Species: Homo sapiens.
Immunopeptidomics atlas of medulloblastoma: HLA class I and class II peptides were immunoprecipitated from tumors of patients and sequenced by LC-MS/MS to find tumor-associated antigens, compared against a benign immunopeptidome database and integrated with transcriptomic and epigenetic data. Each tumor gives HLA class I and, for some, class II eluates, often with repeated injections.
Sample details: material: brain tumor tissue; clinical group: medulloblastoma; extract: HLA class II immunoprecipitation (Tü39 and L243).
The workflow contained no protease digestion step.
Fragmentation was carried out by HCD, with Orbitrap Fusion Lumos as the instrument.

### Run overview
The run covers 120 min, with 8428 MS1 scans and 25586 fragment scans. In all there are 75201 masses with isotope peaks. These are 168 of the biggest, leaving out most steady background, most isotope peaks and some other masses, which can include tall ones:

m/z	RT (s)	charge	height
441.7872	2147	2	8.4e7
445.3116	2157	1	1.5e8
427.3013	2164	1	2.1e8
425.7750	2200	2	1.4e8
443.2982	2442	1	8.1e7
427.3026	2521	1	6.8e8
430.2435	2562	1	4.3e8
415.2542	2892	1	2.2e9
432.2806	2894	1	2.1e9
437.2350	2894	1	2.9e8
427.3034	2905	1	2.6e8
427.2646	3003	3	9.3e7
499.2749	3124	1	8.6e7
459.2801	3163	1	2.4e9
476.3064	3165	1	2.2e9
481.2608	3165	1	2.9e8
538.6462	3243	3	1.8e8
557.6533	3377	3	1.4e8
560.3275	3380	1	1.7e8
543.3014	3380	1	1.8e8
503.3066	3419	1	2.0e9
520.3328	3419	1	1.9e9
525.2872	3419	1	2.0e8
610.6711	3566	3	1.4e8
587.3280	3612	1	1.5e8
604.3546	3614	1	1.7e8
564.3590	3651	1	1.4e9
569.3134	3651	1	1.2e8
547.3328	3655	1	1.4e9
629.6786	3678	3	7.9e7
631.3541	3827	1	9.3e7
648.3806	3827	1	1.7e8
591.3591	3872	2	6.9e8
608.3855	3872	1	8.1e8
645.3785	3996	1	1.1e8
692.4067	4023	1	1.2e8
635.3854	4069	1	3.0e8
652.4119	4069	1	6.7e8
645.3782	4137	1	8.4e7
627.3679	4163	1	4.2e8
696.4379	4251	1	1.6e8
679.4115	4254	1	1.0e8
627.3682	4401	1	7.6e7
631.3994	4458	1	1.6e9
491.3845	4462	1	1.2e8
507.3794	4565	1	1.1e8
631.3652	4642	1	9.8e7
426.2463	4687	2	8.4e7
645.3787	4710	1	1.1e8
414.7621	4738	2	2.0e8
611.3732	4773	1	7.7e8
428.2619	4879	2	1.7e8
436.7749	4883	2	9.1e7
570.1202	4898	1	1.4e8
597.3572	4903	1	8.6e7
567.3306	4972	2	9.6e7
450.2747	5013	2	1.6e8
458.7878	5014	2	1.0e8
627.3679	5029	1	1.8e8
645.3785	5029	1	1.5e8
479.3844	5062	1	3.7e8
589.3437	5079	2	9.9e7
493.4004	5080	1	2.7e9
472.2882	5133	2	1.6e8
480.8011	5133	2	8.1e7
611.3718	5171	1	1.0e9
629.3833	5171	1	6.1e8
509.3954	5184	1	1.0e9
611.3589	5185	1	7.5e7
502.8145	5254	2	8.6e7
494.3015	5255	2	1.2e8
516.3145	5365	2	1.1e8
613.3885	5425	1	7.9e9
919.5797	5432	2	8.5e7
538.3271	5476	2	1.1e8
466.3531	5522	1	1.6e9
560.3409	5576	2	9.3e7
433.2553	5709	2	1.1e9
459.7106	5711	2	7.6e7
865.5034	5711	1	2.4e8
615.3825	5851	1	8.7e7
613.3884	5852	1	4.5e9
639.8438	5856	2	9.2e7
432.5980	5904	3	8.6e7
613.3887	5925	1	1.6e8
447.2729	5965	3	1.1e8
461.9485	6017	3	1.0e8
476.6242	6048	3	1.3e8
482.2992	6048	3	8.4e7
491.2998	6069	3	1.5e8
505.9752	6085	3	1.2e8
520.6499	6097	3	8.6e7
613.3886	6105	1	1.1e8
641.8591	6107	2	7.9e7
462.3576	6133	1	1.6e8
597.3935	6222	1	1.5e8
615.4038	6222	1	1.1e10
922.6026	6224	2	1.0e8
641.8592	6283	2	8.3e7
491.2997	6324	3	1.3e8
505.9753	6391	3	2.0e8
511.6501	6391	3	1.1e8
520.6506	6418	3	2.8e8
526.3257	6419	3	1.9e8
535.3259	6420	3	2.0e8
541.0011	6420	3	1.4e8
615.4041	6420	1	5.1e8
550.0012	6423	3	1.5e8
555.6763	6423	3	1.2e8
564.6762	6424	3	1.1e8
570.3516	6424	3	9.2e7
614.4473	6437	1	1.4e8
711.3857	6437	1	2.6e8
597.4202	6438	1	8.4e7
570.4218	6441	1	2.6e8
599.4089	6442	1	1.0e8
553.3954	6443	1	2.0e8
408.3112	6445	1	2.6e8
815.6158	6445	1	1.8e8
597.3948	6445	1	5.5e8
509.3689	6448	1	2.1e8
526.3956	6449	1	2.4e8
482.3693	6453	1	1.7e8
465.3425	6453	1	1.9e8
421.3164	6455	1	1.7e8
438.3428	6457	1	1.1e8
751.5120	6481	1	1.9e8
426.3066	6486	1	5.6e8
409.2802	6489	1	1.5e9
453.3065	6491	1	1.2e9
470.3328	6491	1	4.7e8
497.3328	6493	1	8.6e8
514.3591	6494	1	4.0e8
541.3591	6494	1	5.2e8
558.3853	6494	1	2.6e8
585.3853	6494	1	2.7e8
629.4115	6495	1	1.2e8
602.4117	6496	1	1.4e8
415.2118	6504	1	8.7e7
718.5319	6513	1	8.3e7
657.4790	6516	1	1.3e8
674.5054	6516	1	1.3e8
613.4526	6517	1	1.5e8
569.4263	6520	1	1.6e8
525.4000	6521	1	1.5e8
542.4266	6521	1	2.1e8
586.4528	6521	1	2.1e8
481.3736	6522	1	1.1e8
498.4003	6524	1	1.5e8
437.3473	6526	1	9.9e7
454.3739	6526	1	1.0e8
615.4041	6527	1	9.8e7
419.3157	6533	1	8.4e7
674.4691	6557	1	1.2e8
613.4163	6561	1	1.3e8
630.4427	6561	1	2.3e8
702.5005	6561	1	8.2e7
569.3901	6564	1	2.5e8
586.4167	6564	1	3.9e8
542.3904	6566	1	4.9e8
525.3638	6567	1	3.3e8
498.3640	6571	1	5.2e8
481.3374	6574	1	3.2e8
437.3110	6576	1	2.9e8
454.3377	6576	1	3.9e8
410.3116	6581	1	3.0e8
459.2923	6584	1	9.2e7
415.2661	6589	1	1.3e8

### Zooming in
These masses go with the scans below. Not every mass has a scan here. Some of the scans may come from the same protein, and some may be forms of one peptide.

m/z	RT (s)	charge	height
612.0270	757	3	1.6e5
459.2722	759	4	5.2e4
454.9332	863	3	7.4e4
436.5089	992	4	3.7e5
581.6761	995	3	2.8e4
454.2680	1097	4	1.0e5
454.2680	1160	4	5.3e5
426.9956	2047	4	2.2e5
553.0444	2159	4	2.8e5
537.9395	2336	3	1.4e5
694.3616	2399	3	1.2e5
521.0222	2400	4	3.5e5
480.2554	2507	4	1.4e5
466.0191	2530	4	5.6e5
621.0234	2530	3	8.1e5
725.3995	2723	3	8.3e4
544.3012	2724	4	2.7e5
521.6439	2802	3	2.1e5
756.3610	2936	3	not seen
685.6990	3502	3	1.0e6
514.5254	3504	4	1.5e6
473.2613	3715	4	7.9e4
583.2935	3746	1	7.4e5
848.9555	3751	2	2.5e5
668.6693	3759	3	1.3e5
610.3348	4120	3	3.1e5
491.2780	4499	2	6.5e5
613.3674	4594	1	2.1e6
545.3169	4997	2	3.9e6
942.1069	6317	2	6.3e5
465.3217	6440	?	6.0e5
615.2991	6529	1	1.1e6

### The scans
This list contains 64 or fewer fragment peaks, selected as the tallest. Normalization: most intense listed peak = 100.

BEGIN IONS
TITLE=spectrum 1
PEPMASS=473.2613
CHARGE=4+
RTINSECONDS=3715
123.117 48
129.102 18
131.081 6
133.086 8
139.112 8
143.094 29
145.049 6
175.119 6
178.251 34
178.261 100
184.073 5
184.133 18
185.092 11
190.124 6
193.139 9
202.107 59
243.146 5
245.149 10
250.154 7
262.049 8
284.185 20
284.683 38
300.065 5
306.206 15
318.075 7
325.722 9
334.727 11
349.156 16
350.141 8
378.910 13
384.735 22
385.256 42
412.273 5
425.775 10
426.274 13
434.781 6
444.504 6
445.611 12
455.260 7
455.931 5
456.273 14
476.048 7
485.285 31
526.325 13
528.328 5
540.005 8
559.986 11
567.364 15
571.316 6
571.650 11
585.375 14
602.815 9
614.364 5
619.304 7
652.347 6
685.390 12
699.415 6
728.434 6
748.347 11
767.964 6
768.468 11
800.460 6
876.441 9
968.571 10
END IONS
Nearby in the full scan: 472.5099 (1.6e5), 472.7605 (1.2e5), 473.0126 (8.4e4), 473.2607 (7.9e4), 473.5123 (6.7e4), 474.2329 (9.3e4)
Top hit: DPDVVHIWKTNSLPLR (good, 90%)
Source protein: Plexin-C1 (PLXNC1, O60486)
Explained peaks:
175.119	y1+
185.092	a2+
284.185	y5-H2O++
385.256	y3+
444.504	y15++++
456.273	y8-NH3++
559.986	y14+++
567.364	y5-H2O+
585.375	y5+
614.364	y10++
699.415	y6+
800.460	y7+

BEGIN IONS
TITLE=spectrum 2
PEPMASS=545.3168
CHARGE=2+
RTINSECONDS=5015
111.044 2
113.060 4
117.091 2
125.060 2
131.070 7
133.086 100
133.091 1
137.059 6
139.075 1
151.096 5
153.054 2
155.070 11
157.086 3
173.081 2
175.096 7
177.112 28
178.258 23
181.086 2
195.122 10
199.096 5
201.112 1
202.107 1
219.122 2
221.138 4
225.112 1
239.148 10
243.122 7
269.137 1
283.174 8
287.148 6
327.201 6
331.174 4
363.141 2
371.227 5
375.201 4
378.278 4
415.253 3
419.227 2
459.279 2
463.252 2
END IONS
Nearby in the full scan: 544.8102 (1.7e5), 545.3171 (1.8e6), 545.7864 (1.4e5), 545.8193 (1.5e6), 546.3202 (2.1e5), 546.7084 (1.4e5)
Top hit: unknown

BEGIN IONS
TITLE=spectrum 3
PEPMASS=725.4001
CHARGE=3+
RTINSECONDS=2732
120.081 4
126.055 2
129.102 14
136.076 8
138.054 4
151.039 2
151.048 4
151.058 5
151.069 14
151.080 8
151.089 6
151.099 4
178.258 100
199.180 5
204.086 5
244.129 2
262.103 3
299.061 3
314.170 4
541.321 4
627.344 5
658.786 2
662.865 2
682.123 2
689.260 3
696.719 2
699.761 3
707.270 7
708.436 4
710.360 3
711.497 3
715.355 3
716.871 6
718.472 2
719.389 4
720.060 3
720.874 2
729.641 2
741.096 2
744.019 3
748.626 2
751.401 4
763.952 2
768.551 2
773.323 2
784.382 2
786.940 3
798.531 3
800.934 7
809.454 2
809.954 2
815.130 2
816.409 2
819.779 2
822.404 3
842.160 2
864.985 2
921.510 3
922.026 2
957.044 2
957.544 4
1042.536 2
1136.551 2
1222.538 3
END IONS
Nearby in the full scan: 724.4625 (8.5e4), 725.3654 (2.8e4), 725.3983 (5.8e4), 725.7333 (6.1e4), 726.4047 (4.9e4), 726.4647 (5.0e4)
Top hit: SPEEKRKIIGDTFVKIANE (good, 90%)
Source protein: GMP synthase [glutamine-hydrolyzing] (GMPS, P49915)
Explained peaks:
120.081	imm F
262.103	y2+
541.321	b9++
627.344	b11++
719.389	prec-H2O+++
751.401	b13++
800.934	b14++
864.985	b15++
921.510	y8+
922.026	y16-H2O++
957.044	b17++
957.544	b17++ 13C

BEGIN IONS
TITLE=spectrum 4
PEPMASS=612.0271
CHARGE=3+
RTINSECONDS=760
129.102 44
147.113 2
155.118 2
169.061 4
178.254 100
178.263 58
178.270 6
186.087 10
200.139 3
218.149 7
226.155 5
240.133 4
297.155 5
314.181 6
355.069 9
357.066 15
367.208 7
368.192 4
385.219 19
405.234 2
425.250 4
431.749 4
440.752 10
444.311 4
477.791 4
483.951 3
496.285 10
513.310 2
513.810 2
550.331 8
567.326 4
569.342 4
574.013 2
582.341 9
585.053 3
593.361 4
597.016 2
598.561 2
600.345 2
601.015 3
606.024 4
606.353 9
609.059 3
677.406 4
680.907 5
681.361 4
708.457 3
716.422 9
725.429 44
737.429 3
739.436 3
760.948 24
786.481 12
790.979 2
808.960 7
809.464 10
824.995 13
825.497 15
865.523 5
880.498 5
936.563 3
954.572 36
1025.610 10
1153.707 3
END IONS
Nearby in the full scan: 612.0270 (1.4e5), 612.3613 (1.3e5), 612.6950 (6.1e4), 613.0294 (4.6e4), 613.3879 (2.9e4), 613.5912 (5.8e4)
Top hit: GQKAPAQKAPAPKASGKKA (good, 90%)
Source protein: Large ribosomal subunit protein eL14 (RPL14, P50914)
Explained peaks:
169.061	b2-NH3+
186.087	b2+
200.139	y2-H2O+
218.149	y2+
226.155	internal-PK
240.133	internal-APA
297.155	b3-NH3+
314.181	b3+
367.208	b4-H2O+
368.192	b4-NH3+
385.219	b4+
405.234	b8++
425.250	internal-QKAP
431.749	b9-H2O++
440.752	b9++
477.791	y10++
496.285	internal-PAQKA
513.310	y11++
513.810	y11++ 13C
550.331	y17+++
569.342	internal-PKASGK
606.024	prec-H2O+++
606.353	prec-NH3+++
681.361	b7+
716.422	y15-H2O++
725.429	y15++
760.948	y16++
786.481	y8+
808.960	b17++
809.464	b8+
824.995	y17++
825.497	y17++ 13C
880.498	b9+
936.563	y10-H2O+
954.572	y10+
1025.610	y11+
1153.707	y12+

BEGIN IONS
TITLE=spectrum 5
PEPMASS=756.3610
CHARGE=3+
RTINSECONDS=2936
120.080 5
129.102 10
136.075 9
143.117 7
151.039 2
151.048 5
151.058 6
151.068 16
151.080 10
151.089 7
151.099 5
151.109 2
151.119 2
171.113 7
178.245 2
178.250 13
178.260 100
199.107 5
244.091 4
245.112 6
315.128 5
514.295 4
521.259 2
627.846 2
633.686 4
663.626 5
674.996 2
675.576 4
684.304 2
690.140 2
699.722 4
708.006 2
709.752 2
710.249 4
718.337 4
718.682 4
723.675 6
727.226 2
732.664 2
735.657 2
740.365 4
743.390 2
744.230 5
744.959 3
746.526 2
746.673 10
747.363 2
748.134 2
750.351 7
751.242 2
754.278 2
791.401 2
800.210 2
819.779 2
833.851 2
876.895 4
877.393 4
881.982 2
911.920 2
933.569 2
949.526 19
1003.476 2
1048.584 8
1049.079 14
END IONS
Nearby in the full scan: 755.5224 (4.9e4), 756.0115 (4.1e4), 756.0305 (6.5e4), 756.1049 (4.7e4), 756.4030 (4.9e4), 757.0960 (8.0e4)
Top hit: no confident match

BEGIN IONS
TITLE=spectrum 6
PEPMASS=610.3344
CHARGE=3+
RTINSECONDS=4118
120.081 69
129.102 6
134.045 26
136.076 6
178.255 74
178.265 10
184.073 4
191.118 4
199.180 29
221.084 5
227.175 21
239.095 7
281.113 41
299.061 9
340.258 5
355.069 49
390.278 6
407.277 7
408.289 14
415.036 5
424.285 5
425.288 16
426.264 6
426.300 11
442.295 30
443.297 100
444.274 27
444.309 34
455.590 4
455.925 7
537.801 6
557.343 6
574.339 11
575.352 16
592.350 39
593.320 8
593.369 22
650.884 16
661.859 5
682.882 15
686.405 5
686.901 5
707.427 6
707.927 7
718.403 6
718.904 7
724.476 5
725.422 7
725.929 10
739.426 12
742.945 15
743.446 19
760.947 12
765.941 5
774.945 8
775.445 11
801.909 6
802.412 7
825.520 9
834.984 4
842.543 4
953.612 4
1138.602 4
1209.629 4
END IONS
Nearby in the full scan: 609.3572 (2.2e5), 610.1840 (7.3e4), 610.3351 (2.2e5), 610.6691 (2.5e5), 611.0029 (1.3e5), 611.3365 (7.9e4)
Top hit: LLILRDTKTYM[Oxidation]LAFD (firm, 99%)
Source protein: Alpha-1-acid glycoprotein 1 (ORM1, P02763)
Explained peaks:
120.081	imm F
134.045	y1+
136.076	imm Y
199.180	a2+
227.175	b2+
281.113	y2+
340.258	b3+
682.882	b11++
724.476	b6+
739.426	b12++
765.941	b13-H2O++
774.945	b13++
775.445	b13++ 13C
801.909	y13++
802.412	y13++ 13C
825.520	b7+
953.612	b8+

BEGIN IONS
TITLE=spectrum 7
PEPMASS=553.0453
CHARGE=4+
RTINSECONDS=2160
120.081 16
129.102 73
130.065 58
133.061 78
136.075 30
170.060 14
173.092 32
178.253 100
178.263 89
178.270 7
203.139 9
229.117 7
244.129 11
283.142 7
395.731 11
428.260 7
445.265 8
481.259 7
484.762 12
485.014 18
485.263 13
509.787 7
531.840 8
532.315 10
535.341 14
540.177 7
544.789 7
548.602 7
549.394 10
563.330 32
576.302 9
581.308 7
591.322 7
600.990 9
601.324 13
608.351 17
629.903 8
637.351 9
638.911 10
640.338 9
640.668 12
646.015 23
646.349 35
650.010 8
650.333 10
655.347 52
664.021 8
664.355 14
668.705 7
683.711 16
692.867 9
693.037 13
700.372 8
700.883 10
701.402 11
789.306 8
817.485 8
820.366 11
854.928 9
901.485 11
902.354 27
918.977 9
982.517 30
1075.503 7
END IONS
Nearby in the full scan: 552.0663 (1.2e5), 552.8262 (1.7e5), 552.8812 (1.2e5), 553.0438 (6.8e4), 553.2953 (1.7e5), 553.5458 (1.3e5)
Top hit: KKNGAYKVETKKYDFYIN (good, 90%)
Source protein: Cation-independent mannose-6-phosphate receptor (IGF2R, P11717)
Explained peaks:
120.081	imm F
129.102	b2++
133.061	y1+
136.075	imm Y
229.117	y2-NH3+
395.731	b7++
428.260	b4+
445.265	b8++
509.787	b9++
600.990	b15+++
601.324	b15+++ 13C
655.347	b16+++
693.037	b17+++
982.517	b16++

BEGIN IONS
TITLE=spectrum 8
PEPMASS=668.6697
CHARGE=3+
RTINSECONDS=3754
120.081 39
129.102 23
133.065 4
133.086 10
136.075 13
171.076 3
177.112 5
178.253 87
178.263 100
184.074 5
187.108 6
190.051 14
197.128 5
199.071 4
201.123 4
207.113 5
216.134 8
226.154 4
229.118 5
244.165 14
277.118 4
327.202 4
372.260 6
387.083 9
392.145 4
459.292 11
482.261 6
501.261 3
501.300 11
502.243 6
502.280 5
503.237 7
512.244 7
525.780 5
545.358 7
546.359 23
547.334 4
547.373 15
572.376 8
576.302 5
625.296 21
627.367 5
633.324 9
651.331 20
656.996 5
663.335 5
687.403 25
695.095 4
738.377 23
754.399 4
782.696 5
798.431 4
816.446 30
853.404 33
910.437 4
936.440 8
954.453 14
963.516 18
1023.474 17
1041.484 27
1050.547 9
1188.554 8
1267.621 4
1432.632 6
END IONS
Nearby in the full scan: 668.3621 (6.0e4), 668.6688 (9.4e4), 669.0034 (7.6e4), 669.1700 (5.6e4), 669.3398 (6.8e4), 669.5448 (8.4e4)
Top hit: [Gln->pyro-Glu]-QDRELLDTSFEDLSKPK (firm, 99%)
Source protein: Ribonuclease P protein subunit p38 (RPP38, P78345)
Explained peaks:
120.081	imm F
129.102	y1-H2O+
199.071	a2+
201.123	internal-LS
216.134	internal-SK
226.154	y2-H2O+
229.118	internal-LD
244.165	y2+
277.118	internal-FE
372.260	y3+
392.145	internal-FED
459.292	y4+
482.261	y8++
512.244	b9-H2O++
525.780	y9++
572.376	y5+
576.302	y10++
625.296	b5+
687.403	y6+
738.377	b6+
798.431	y7-H2O+
816.446	y7+
853.404	b7+
936.440	b8-H2O+
954.453	b8+
963.516	y8+
1023.474	b9-H2O+
1041.484	b9+
1050.547	y9+
1188.554	b10+
1432.632	b12+

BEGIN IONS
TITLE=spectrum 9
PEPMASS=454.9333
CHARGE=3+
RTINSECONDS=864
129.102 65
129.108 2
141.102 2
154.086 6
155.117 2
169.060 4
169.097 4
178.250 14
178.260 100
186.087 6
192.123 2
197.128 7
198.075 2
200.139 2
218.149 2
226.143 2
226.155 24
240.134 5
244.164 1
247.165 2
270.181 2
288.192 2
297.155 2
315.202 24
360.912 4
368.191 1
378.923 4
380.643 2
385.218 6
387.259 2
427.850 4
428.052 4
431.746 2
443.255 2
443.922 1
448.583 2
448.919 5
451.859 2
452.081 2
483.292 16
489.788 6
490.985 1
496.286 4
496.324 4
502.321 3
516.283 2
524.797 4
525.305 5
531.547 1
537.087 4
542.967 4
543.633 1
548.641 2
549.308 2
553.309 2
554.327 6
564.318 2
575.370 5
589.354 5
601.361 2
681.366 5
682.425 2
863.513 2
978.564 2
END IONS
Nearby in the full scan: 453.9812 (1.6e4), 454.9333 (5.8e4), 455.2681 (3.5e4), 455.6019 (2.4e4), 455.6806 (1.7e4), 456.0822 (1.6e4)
Against scan 4, this peptide measures about 471.28 Da lighter. The peaks in common include scan 4's b2+, b4+, b7+ and y2+. Moved by the same mass, divided by the ion's charge: scan 4's y8+ to 315.202 (y3+ here), y10+ to 483.292 (y5+ here), y11+ to 554.327 (y6+ here), y12+ to 682.425 (y7+ here), y15++ to 489.788 (y10++ here).
Top hit: GQKAPAQKAPAPKA (firm, 99%)
Source protein: Large ribosomal subunit protein eL14 (RPL14, P50914)
Explained peaks:
169.060	b2-NH3+
186.087	b2+
200.139	y2-H2O+
218.149	y2+
240.134	internal-APA
297.155	b3-NH3+
315.202	y3+
368.191	b4-NH3+
385.218	b4+
431.746	b9-H2O++
483.292	y5+
489.788	y10++
496.286	internal-PAQKA
516.283	b11-NH3++
524.797	b11++
525.305	y11++
553.309	b6+
554.327	y6+
564.318	b12-H2O++
589.354	y12++
681.366	b7+
682.425	y7+
978.564	y10+

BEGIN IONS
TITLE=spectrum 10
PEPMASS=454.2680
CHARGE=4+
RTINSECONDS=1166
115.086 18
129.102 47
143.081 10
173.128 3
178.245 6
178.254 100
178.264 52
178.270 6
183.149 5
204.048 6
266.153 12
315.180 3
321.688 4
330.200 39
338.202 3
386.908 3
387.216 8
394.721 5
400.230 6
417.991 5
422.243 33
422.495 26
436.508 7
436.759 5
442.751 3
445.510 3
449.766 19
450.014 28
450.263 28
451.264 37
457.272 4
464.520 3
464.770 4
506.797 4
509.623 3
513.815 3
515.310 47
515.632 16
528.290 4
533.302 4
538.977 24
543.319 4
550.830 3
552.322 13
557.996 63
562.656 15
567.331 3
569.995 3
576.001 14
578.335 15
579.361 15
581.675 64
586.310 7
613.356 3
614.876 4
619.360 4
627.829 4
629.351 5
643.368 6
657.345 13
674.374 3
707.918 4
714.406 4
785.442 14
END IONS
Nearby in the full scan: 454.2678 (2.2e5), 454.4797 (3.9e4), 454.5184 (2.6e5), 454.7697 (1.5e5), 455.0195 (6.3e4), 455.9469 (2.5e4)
Top hit: AATRWAKKIEARERK (firm, 99%)
Source protein: Large ribosomal subunit protein eL14 (RPL14, P50914)
Explained peaks:
115.086	a2+
129.102	y1-H2O+
143.081	b2+
321.688	y5-NH3++
330.200	y5++
394.721	y6++
400.230	b4+
436.508	y14++++
436.759	y14++++ 13C
442.751	y7-NH3++
449.766	prec-H2O++++
450.014	prec-NH3++++
450.263	prec-NH3++++ 13C
451.264	y7++
457.272	b8++
506.797	y8-NH3++
513.815	b9++
515.310	y8++
557.996	y13+++
578.335	b10++
579.361	y9++
581.675	y14+++
586.310	b5+
614.876	y10++
629.351	a6+
657.345	b6+
707.918	y11++
785.442	b7+

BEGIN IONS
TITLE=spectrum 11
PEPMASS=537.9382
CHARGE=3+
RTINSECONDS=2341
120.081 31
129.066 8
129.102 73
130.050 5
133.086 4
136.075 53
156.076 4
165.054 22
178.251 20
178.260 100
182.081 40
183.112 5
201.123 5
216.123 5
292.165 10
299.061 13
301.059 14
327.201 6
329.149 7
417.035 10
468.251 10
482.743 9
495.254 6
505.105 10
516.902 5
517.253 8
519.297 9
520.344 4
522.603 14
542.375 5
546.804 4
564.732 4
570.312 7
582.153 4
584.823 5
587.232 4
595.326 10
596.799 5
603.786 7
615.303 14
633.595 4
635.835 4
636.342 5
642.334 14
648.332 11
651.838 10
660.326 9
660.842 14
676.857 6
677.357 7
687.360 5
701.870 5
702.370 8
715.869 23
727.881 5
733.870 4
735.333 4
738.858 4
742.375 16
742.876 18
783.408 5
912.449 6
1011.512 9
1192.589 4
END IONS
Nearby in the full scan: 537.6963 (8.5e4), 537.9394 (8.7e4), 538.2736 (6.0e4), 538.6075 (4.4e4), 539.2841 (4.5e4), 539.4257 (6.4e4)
Top hit: GAYKVETKKYDFY (firm, 99%)
Source protein: Cation-independent mannose-6-phosphate receptor (IGF2R, P11717)
Explained peaks:
120.081	imm F
129.066	b2+
136.075	imm Y
182.081	y1+
329.149	y2+
482.743	y7++
495.254	y11+++
519.297	b5+
584.823	b10++
596.799	y9++
642.334	b11++
648.332	b6+
651.838	y10-H2O++
660.842	y10++
715.869	b12++
733.870	y11-NH3++
735.333	y5+
742.375	y11++
742.876	y11++ 13C
1192.589	y9+

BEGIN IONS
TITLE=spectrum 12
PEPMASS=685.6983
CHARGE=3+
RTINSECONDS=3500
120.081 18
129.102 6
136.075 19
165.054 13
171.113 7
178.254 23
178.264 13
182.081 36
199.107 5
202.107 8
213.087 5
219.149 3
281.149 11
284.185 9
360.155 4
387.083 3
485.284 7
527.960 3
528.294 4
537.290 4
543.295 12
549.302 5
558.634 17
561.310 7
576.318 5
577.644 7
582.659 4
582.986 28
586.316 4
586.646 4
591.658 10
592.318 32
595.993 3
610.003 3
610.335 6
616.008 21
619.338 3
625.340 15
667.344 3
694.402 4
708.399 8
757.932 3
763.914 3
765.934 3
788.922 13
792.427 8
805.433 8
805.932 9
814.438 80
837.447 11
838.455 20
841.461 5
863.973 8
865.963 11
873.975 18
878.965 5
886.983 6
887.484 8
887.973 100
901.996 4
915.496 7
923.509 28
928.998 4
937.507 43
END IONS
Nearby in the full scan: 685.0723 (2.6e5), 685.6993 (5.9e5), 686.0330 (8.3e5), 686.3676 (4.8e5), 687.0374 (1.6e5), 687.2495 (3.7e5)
Top hit: TPGAGRFVPRKTFPDFVY (good, 90%)
Source protein: Dihydropyrimidinase-related protein 4 (DPYSL4, O14531)
Explained peaks:
120.081	imm F
136.075	imm Y
171.113	a2+
182.081	y1+
199.107	b2+
213.087	internal-PD
281.149	y2+
360.155	internal-FPD
708.399	b13++
805.433	b15-H2O++
805.932	b15-NH3++
814.438	b15++
878.965	b16-H2O++
887.973	b16++
928.998	y16++
937.507	b17++

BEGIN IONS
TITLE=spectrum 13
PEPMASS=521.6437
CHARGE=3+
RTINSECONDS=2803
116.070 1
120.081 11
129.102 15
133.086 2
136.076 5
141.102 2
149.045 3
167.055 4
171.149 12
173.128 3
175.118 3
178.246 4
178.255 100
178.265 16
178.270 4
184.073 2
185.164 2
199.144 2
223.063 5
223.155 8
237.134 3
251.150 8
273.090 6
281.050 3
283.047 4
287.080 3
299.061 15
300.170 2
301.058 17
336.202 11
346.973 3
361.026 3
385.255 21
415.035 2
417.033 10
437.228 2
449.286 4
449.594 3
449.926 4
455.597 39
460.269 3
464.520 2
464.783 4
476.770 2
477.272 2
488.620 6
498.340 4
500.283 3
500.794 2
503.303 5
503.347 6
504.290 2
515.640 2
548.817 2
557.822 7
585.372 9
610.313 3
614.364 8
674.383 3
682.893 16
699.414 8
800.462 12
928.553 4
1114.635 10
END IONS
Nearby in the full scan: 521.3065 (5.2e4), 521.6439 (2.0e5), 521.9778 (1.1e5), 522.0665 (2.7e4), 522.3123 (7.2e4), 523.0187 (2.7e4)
Against scan 1, the neutral mass is about 327.11 Da lighter. Shared peaks include that scan's y1+, y3+, y5+, y6+, y7+ and y10++.
Top hit: VVHIWKTNSLPLR (firm, 99%)
Source protein: Plexin-C1 (PLXNC1, O60486)
Explained peaks:
171.149	a2+
175.118	y1+
199.144	b2+
336.202	b3+
385.255	y3+
437.228	internal-HIW
449.286	b4+
455.597	y11+++
464.783	y8++
488.620	y12+++
498.340	y4+
515.640	prec-H2O+++
548.817	y9-H2O++
557.822	y9++
585.372	y5+
614.364	y10++
674.383	y11-NH3++
682.893	y11++
699.414	y6+
800.462	y7+
928.553	y8+
1114.635	y9+

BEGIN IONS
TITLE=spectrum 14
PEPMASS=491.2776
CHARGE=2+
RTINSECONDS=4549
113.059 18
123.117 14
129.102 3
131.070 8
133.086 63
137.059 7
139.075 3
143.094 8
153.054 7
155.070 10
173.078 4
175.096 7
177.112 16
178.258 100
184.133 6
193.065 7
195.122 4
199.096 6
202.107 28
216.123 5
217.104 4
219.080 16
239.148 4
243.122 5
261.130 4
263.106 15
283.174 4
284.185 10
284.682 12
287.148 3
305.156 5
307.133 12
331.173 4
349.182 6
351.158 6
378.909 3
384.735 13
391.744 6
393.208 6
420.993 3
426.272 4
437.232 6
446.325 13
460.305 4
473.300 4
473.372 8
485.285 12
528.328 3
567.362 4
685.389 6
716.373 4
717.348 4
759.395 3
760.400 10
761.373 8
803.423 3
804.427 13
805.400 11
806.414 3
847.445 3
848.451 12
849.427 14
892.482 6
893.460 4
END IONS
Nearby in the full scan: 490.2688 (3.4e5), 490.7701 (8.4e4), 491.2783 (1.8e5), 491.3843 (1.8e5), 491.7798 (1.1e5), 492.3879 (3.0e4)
Top hit: unassigned

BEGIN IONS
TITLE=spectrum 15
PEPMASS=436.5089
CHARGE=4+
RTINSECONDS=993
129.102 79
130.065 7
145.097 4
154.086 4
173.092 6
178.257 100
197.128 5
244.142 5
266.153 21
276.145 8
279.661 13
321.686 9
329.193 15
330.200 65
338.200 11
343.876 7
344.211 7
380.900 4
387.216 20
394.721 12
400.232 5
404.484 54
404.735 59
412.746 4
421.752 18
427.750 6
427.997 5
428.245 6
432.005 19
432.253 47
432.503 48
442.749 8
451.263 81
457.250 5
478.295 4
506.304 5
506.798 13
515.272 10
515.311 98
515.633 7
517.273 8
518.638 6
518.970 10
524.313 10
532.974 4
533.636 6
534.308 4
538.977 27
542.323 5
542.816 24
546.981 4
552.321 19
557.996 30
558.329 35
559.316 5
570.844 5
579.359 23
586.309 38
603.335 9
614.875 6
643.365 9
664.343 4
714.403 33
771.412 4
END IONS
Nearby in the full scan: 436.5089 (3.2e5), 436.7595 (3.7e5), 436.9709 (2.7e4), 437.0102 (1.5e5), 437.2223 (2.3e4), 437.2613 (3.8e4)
Relative to scan 10, this peptide measures about 71.04 Da lighter. Recurring here: that scan's y5++, y6++, y7++, y8++, y9++, y10++ and y13+++. Shifted by that mass, divided by the ion's charge: that scan's b4+ to 329.193 (b3+ here), b5+ to 515.272 (b4+ here), b6+ to 586.309 (b5+ here), b7+ to 714.403 (b6+ here), b8++ to 421.752 (b7++ here).
Top hit: ATRWAKKIEARERK (firm, 99%)
Source protein: Large ribosomal subunit protein eL14 (RPL14, P50914)
Explained peaks:
129.102	y1-H2O+
145.097	a2+
173.092	b2+
321.686	y5-NH3++
329.193	b3+
330.200	y5++
343.876	y8+++
344.211	y8+++ 13C
394.721	y6++
412.746	b7-H2O++
421.752	b7++
432.005	prec-H2O++++
432.253	y3+
442.749	y7-NH3++
451.263	y7++
478.295	b8++
506.304	y8-H2O++
506.798	y8-NH3++
515.272	b4+
515.311	y8++
524.313	y12+++
532.974	b13+++
542.816	b9++
557.996	y13+++
558.329	y13+++ 13C
570.844	y9-NH3++
579.359	y9++
586.309	b5+
614.875	y10++
714.403	b6+
771.412	y6-NH3+

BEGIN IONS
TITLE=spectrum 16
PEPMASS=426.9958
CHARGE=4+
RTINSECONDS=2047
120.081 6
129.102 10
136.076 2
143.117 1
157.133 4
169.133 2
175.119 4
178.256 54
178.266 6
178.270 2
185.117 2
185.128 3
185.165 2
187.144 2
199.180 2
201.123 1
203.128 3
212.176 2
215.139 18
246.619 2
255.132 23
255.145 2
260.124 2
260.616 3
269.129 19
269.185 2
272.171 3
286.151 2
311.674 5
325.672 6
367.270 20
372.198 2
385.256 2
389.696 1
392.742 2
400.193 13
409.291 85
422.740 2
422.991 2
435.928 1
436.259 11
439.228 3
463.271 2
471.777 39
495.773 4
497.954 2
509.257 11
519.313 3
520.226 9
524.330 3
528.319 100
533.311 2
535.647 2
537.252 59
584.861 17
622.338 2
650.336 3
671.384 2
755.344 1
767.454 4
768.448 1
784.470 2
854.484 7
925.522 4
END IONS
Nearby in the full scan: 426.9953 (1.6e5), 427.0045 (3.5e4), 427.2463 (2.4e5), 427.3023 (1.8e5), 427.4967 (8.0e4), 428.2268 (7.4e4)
Top hit: RENHILASGSVRIPR (firm, 99%)
Source protein: Protein sidekick-1 (SDK1, Q7Z5N4)
Explained peaks:
157.133	internal-LA-CO
175.119	y1+
185.128	internal-LA
255.145	b6+++
260.124	b4-H2O++
260.616	b4-NH3++
269.129	b4++
272.171	y2+
286.151	b2+
325.672	b5++
372.198	a3+
385.256	y3+
392.742	y7++
400.193	b3+
422.740	prec-NH3++++
422.991	prec-NH3++++ 13C
435.928	y12+++
436.259	y8++
471.777	y9++
509.257	a4+
519.313	y10-H2O++
520.226	b4-NH3+
524.330	y4-NH3+
528.319	y10++
537.252	b4+
584.861	y11++
622.338	a5+
650.336	b5+
767.454	y7-NH3+
854.484	y8-NH3+
925.522	y9-NH3+

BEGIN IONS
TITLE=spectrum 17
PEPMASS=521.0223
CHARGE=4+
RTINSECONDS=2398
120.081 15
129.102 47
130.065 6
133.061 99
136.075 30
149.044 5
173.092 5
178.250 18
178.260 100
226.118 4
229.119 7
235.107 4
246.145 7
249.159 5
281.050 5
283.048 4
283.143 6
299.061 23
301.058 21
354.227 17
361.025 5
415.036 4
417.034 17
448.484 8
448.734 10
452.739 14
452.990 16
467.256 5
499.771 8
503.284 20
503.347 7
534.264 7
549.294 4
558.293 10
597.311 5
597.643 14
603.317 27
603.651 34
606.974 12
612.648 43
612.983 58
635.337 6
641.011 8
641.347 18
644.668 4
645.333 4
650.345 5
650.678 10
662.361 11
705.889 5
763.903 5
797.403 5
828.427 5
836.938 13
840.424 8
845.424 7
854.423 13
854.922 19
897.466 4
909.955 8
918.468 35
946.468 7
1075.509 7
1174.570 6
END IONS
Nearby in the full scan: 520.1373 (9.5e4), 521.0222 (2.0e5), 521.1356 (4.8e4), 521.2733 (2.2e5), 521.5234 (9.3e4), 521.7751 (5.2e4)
Relative to scan 7, the neutral mass is about 128.09 Da lighter. The peaks in common include scan 7's y1+. Shifted by that mass, divided by the ion's charge: scan 7's b15+++ to 558.293 (b14+++ here), b16++ to 918.468 (b15++ here), b16+++ to 612.648 (b15+++ here), b17+++ to 650.345 (b16+++ here).
Top hit: KNGAYKVETKKYDFYIN (good, 90%)
Source protein: Cation-independent mannose-6-phosphate receptor (IGF2R, P11717)
Explained peaks:
120.081	imm F
133.061	y1+
136.075	imm Y
226.118	b2-NH3+
229.119	y2-NH3+
246.145	y2+
283.143	b3-NH3+
534.264	b5+
558.293	b14+++
612.648	b15+++
612.983	b15+++ 13C
645.333	b6-NH3+
650.345	b16+++
650.678	b16+++ 13C
662.361	b6+
705.889	b12++
828.427	b14-NH3++
836.938	b14++
909.955	b15-NH3++
918.468	b15++
1174.570	y9-NH3+

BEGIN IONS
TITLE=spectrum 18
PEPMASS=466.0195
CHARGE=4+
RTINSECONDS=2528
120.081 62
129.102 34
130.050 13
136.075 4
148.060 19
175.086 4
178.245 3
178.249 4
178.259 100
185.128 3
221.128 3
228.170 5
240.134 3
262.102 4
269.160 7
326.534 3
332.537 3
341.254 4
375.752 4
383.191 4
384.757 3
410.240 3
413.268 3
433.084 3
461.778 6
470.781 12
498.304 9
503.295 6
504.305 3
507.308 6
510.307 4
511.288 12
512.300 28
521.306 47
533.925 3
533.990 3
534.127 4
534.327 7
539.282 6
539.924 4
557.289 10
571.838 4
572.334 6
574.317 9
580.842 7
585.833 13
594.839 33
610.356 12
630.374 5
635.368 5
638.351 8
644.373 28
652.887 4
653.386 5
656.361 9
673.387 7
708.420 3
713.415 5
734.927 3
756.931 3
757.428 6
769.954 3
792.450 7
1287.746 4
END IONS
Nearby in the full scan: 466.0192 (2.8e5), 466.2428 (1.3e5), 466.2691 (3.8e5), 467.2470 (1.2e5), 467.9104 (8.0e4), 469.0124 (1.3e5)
Compared with scan 3, this peptide measures about 313.13 Da lighter. The peaks in common include scan 3's y2+. Moved by the same mass, divided by the ion's charge: that scan's b9++ to 384.757 (b6++ here), b11++ to 470.781 (b8++ here), b13++ to 594.839 (b10++ here), b14++ to 644.373 (b11++ here), b15++ to 708.420 (b12++ here).
Top hit: EKRKIIGDTFVKIANE (good, 85%); KERKIIGDTFVKIANE (speculative, 15%)
Source protein: GMP synthase [glutamine-hydrolyzing] (GMPS, P49915)
Explained peaks, assuming the first:
120.081	imm F
130.050	y1-H2O+
148.060	y1+
185.128	internal-IA
228.170	internal-VK
240.134	b2-H2O+
262.102	y2+
341.254	internal-VKI
375.752	b6-H2O++
384.757	b6++
413.268	b7++
461.778	b8-H2O++
470.781	b8++
510.307	b13+++
512.300	b9-H2O++
521.306	b9++
533.990	b14+++
557.289	y5-NH3+
574.317	y5+
585.833	b10-H2O++
594.839	b10++
635.368	b11-H2O++
644.373	b11++
656.361	y6-NH3+
673.387	y6+
708.420	b12++
1287.746	b11+

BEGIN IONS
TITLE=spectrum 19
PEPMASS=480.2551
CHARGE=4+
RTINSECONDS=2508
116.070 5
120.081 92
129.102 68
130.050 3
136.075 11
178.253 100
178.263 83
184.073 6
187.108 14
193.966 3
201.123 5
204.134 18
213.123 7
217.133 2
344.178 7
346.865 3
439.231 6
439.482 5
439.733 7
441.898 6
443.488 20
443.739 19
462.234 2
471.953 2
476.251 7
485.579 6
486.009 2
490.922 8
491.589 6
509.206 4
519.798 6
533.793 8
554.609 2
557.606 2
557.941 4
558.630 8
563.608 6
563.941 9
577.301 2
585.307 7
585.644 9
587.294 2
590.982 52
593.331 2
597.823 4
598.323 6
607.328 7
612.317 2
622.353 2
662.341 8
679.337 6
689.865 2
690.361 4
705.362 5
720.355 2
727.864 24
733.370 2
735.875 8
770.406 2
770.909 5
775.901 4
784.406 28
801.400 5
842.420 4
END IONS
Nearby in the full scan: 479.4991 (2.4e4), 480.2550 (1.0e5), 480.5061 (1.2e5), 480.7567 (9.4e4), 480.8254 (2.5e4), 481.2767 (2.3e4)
Top hit: FPGREFKITHQEMIKG (firm, 99%)
Source protein: Methylthioribulose-1-phosphate dehydratase (APIP, Q96GX9)
Explained peaks:
120.081	imm F
187.108	y2-NH3+
204.134	y2+
217.133	a2+
344.178	y6-H2O++
443.488	y15++++
443.739	y15++++ 13C
490.922	b12+++
558.630	y14+++
577.301	y5+
587.294	b5+
590.982	y15+++
598.323	b10-H2O++
607.328	b10++
705.362	y6+
735.875	b12++
801.400	b13++
842.420	y7+

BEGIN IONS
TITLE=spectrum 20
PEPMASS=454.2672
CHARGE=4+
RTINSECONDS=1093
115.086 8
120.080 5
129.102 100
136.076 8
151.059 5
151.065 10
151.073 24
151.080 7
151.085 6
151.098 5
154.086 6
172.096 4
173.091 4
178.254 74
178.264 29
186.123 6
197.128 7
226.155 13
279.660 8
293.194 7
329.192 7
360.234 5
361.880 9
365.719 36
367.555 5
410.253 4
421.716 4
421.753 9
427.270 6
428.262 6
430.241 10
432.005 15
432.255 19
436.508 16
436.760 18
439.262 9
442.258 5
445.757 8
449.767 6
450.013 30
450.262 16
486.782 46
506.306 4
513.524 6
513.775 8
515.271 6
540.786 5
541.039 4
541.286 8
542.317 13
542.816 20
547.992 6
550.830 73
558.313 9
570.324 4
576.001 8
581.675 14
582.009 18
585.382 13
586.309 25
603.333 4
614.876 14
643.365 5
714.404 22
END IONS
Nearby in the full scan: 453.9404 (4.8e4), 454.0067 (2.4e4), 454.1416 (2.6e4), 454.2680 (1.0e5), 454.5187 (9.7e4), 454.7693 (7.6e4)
Compared with scan 15, this peptide measures about 71.03 Da heavier. The peaks in common include scan 15's b2+, b3+, b4+, b5+, b6+, b7++ and b9++. Shifted by that mass, divided by the ion's charge: scan 15's y5++ to 365.719 (y6++ here), y6++ to 430.241 (y7++ here), y7++ to 486.782 (y8++ here), y8++ to 550.830 (y9++ here), y8+++ to 367.555 (y9+++ here).
Top hit: ATRWAKKIEARERKA (firm, 99%)
Source protein: Large ribosomal subunit protein eL14 (RPL14, P50914)
Explained peaks:
173.091	b2+
329.192	b3+
365.719	y6++
367.555	y9+++
410.253	y10+++
421.753	b7++
430.241	y7++
436.508	y14++++
436.760	y14++++ 13C
449.767	prec-H2O++++
450.013	prec-NH3++++
450.262	prec-NH3++++ 13C
486.782	y8++
515.271	b4+
542.317	y9-NH3++
542.816	b9++
547.992	y13+++
550.830	y9++
558.313	a5+
581.675	y14+++
582.009	y14+++ 13C
586.309	b5+
614.876	y10++
714.404	b6+

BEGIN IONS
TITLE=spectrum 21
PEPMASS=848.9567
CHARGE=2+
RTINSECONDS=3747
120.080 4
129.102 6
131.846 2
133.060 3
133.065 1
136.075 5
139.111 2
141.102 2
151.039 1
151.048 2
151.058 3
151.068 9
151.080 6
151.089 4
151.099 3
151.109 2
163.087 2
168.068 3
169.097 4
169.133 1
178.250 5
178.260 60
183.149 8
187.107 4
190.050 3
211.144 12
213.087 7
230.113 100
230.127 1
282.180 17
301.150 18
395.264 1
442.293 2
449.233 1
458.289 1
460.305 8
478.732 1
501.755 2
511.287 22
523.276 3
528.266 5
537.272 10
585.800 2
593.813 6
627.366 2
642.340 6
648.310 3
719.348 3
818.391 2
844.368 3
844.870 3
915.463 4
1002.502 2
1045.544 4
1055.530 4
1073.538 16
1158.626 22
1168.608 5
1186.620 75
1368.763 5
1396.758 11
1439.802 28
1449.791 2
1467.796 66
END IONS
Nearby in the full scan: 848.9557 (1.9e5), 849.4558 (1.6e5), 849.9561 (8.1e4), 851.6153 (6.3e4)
Top hit: EQFSRAPVSALPLAPN (firm, 99%)
Source protein: Syntaxin-5 (STX5, Q13190)
Explained peaks:
120.080	imm F
133.060	y1+
141.102	internal-AP-CO
169.097	internal-AP
183.149	internal-LP-CO
187.107	internal-VS
211.144	internal-LP
213.087	y2-NH3+
230.113	y2+
282.180	internal-ALP
301.150	y3+
395.264	internal-ALPL
449.233	b8-H2O++
501.755	b9++
511.287	y5+
528.266	b10-H2O++
537.272	b10++
593.813	b11++
642.340	b12++
648.310	b5+
719.348	b6+
915.463	b8+
1002.502	b9+
1045.544	a10+
1055.530	b10-H2O+
1073.538	b10+
1158.626	a11+
1168.608	b11-H2O+
1186.620	b11+
1368.763	a13+
1396.758	b13+
1439.802	y14+
1449.791	b14-H2O+
1467.796	b14+

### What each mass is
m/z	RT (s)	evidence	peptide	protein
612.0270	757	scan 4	GQKAPAQKAPAPKASGKKA	RPL14
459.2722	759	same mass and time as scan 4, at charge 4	GQKAPAQKAPAPKASGKKA	RPL14
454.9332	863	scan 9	GQKAPAQKAPAPKA	RPL14
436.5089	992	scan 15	ATRWAKKIEARERK	RPL14
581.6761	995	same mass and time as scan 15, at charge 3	ATRWAKKIEARERK	RPL14
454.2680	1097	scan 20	ATRWAKKIEARERKA	RPL14
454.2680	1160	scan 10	AATRWAKKIEARERK	RPL14
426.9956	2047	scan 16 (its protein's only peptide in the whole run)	RENHILASGSVRIPR	SDK1 (rests on one peptide)
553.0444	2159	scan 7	KKNGAYKVETKKYDFYIN	IGF2R
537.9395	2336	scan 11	GAYKVETKKYDFY	IGF2R
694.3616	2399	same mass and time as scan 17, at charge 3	KNGAYKVETKKYDFYIN	IGF2R
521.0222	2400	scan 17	KNGAYKVETKKYDFYIN	IGF2R
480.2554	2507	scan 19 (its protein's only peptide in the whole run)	FPGREFKITHQEMIKG	APIP (rests on one peptide)
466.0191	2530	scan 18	EKRKIIGDTFVKIANE	GMPS
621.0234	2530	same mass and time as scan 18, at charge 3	EKRKIIGDTFVKIANE	GMPS
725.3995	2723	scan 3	SPEEKRKIIGDTFVKIANE	GMPS
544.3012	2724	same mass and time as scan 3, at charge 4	SPEEKRKIIGDTFVKIANE	GMPS
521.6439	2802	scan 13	VVHIWKTNSLPLR	PLXNC1
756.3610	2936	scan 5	unlabelled	-
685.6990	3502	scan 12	TPGAGRFVPRKTFPDFVY	DPYSL4
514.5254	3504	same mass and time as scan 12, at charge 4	TPGAGRFVPRKTFPDFVY	DPYSL4
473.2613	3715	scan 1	DPDVVHIWKTNSLPLR	PLXNC1
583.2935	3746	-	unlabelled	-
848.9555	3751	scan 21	EQFSRAPVSALPLAPN	STX5
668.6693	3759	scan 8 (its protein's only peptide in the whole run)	[Gln->pyro-Glu]-QDRELLDTSFEDLSKPK	RPP38 (rests on one peptide)
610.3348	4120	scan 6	LLILRDTKTYM[Oxidation]LAFD	ORM1
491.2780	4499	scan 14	unlabelled	-
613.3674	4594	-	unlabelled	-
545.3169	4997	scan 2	unlabelled	-
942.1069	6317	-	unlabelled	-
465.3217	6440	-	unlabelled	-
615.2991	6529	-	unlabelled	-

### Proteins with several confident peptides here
- Scans 1 and 13: 2 peptides of Plexin-C1 (PLXNC1, O60486). These scans cover residues 1402-1417 of its 1568 residues.
- Scans 3 and 18: 2 peptides of GMP synthase [glutamine-hydrolyzing] (GMPS, P49915). These scans cover residues 332-350 of its 693 residues.
- Scans 4, 9, 10, 15 and 20: 5 peptides of Large ribosomal subunit protein eL14 (RPL14, P50914). These scans cover residues 87-102 and 197-215 of its 215 residues.
- Scans 7, 11 and 17: 3 peptides of Cation-independent mannose-6-phosphate receptor (IGF2R, P11717). These scans cover residues 645-662 of its 2491 residues.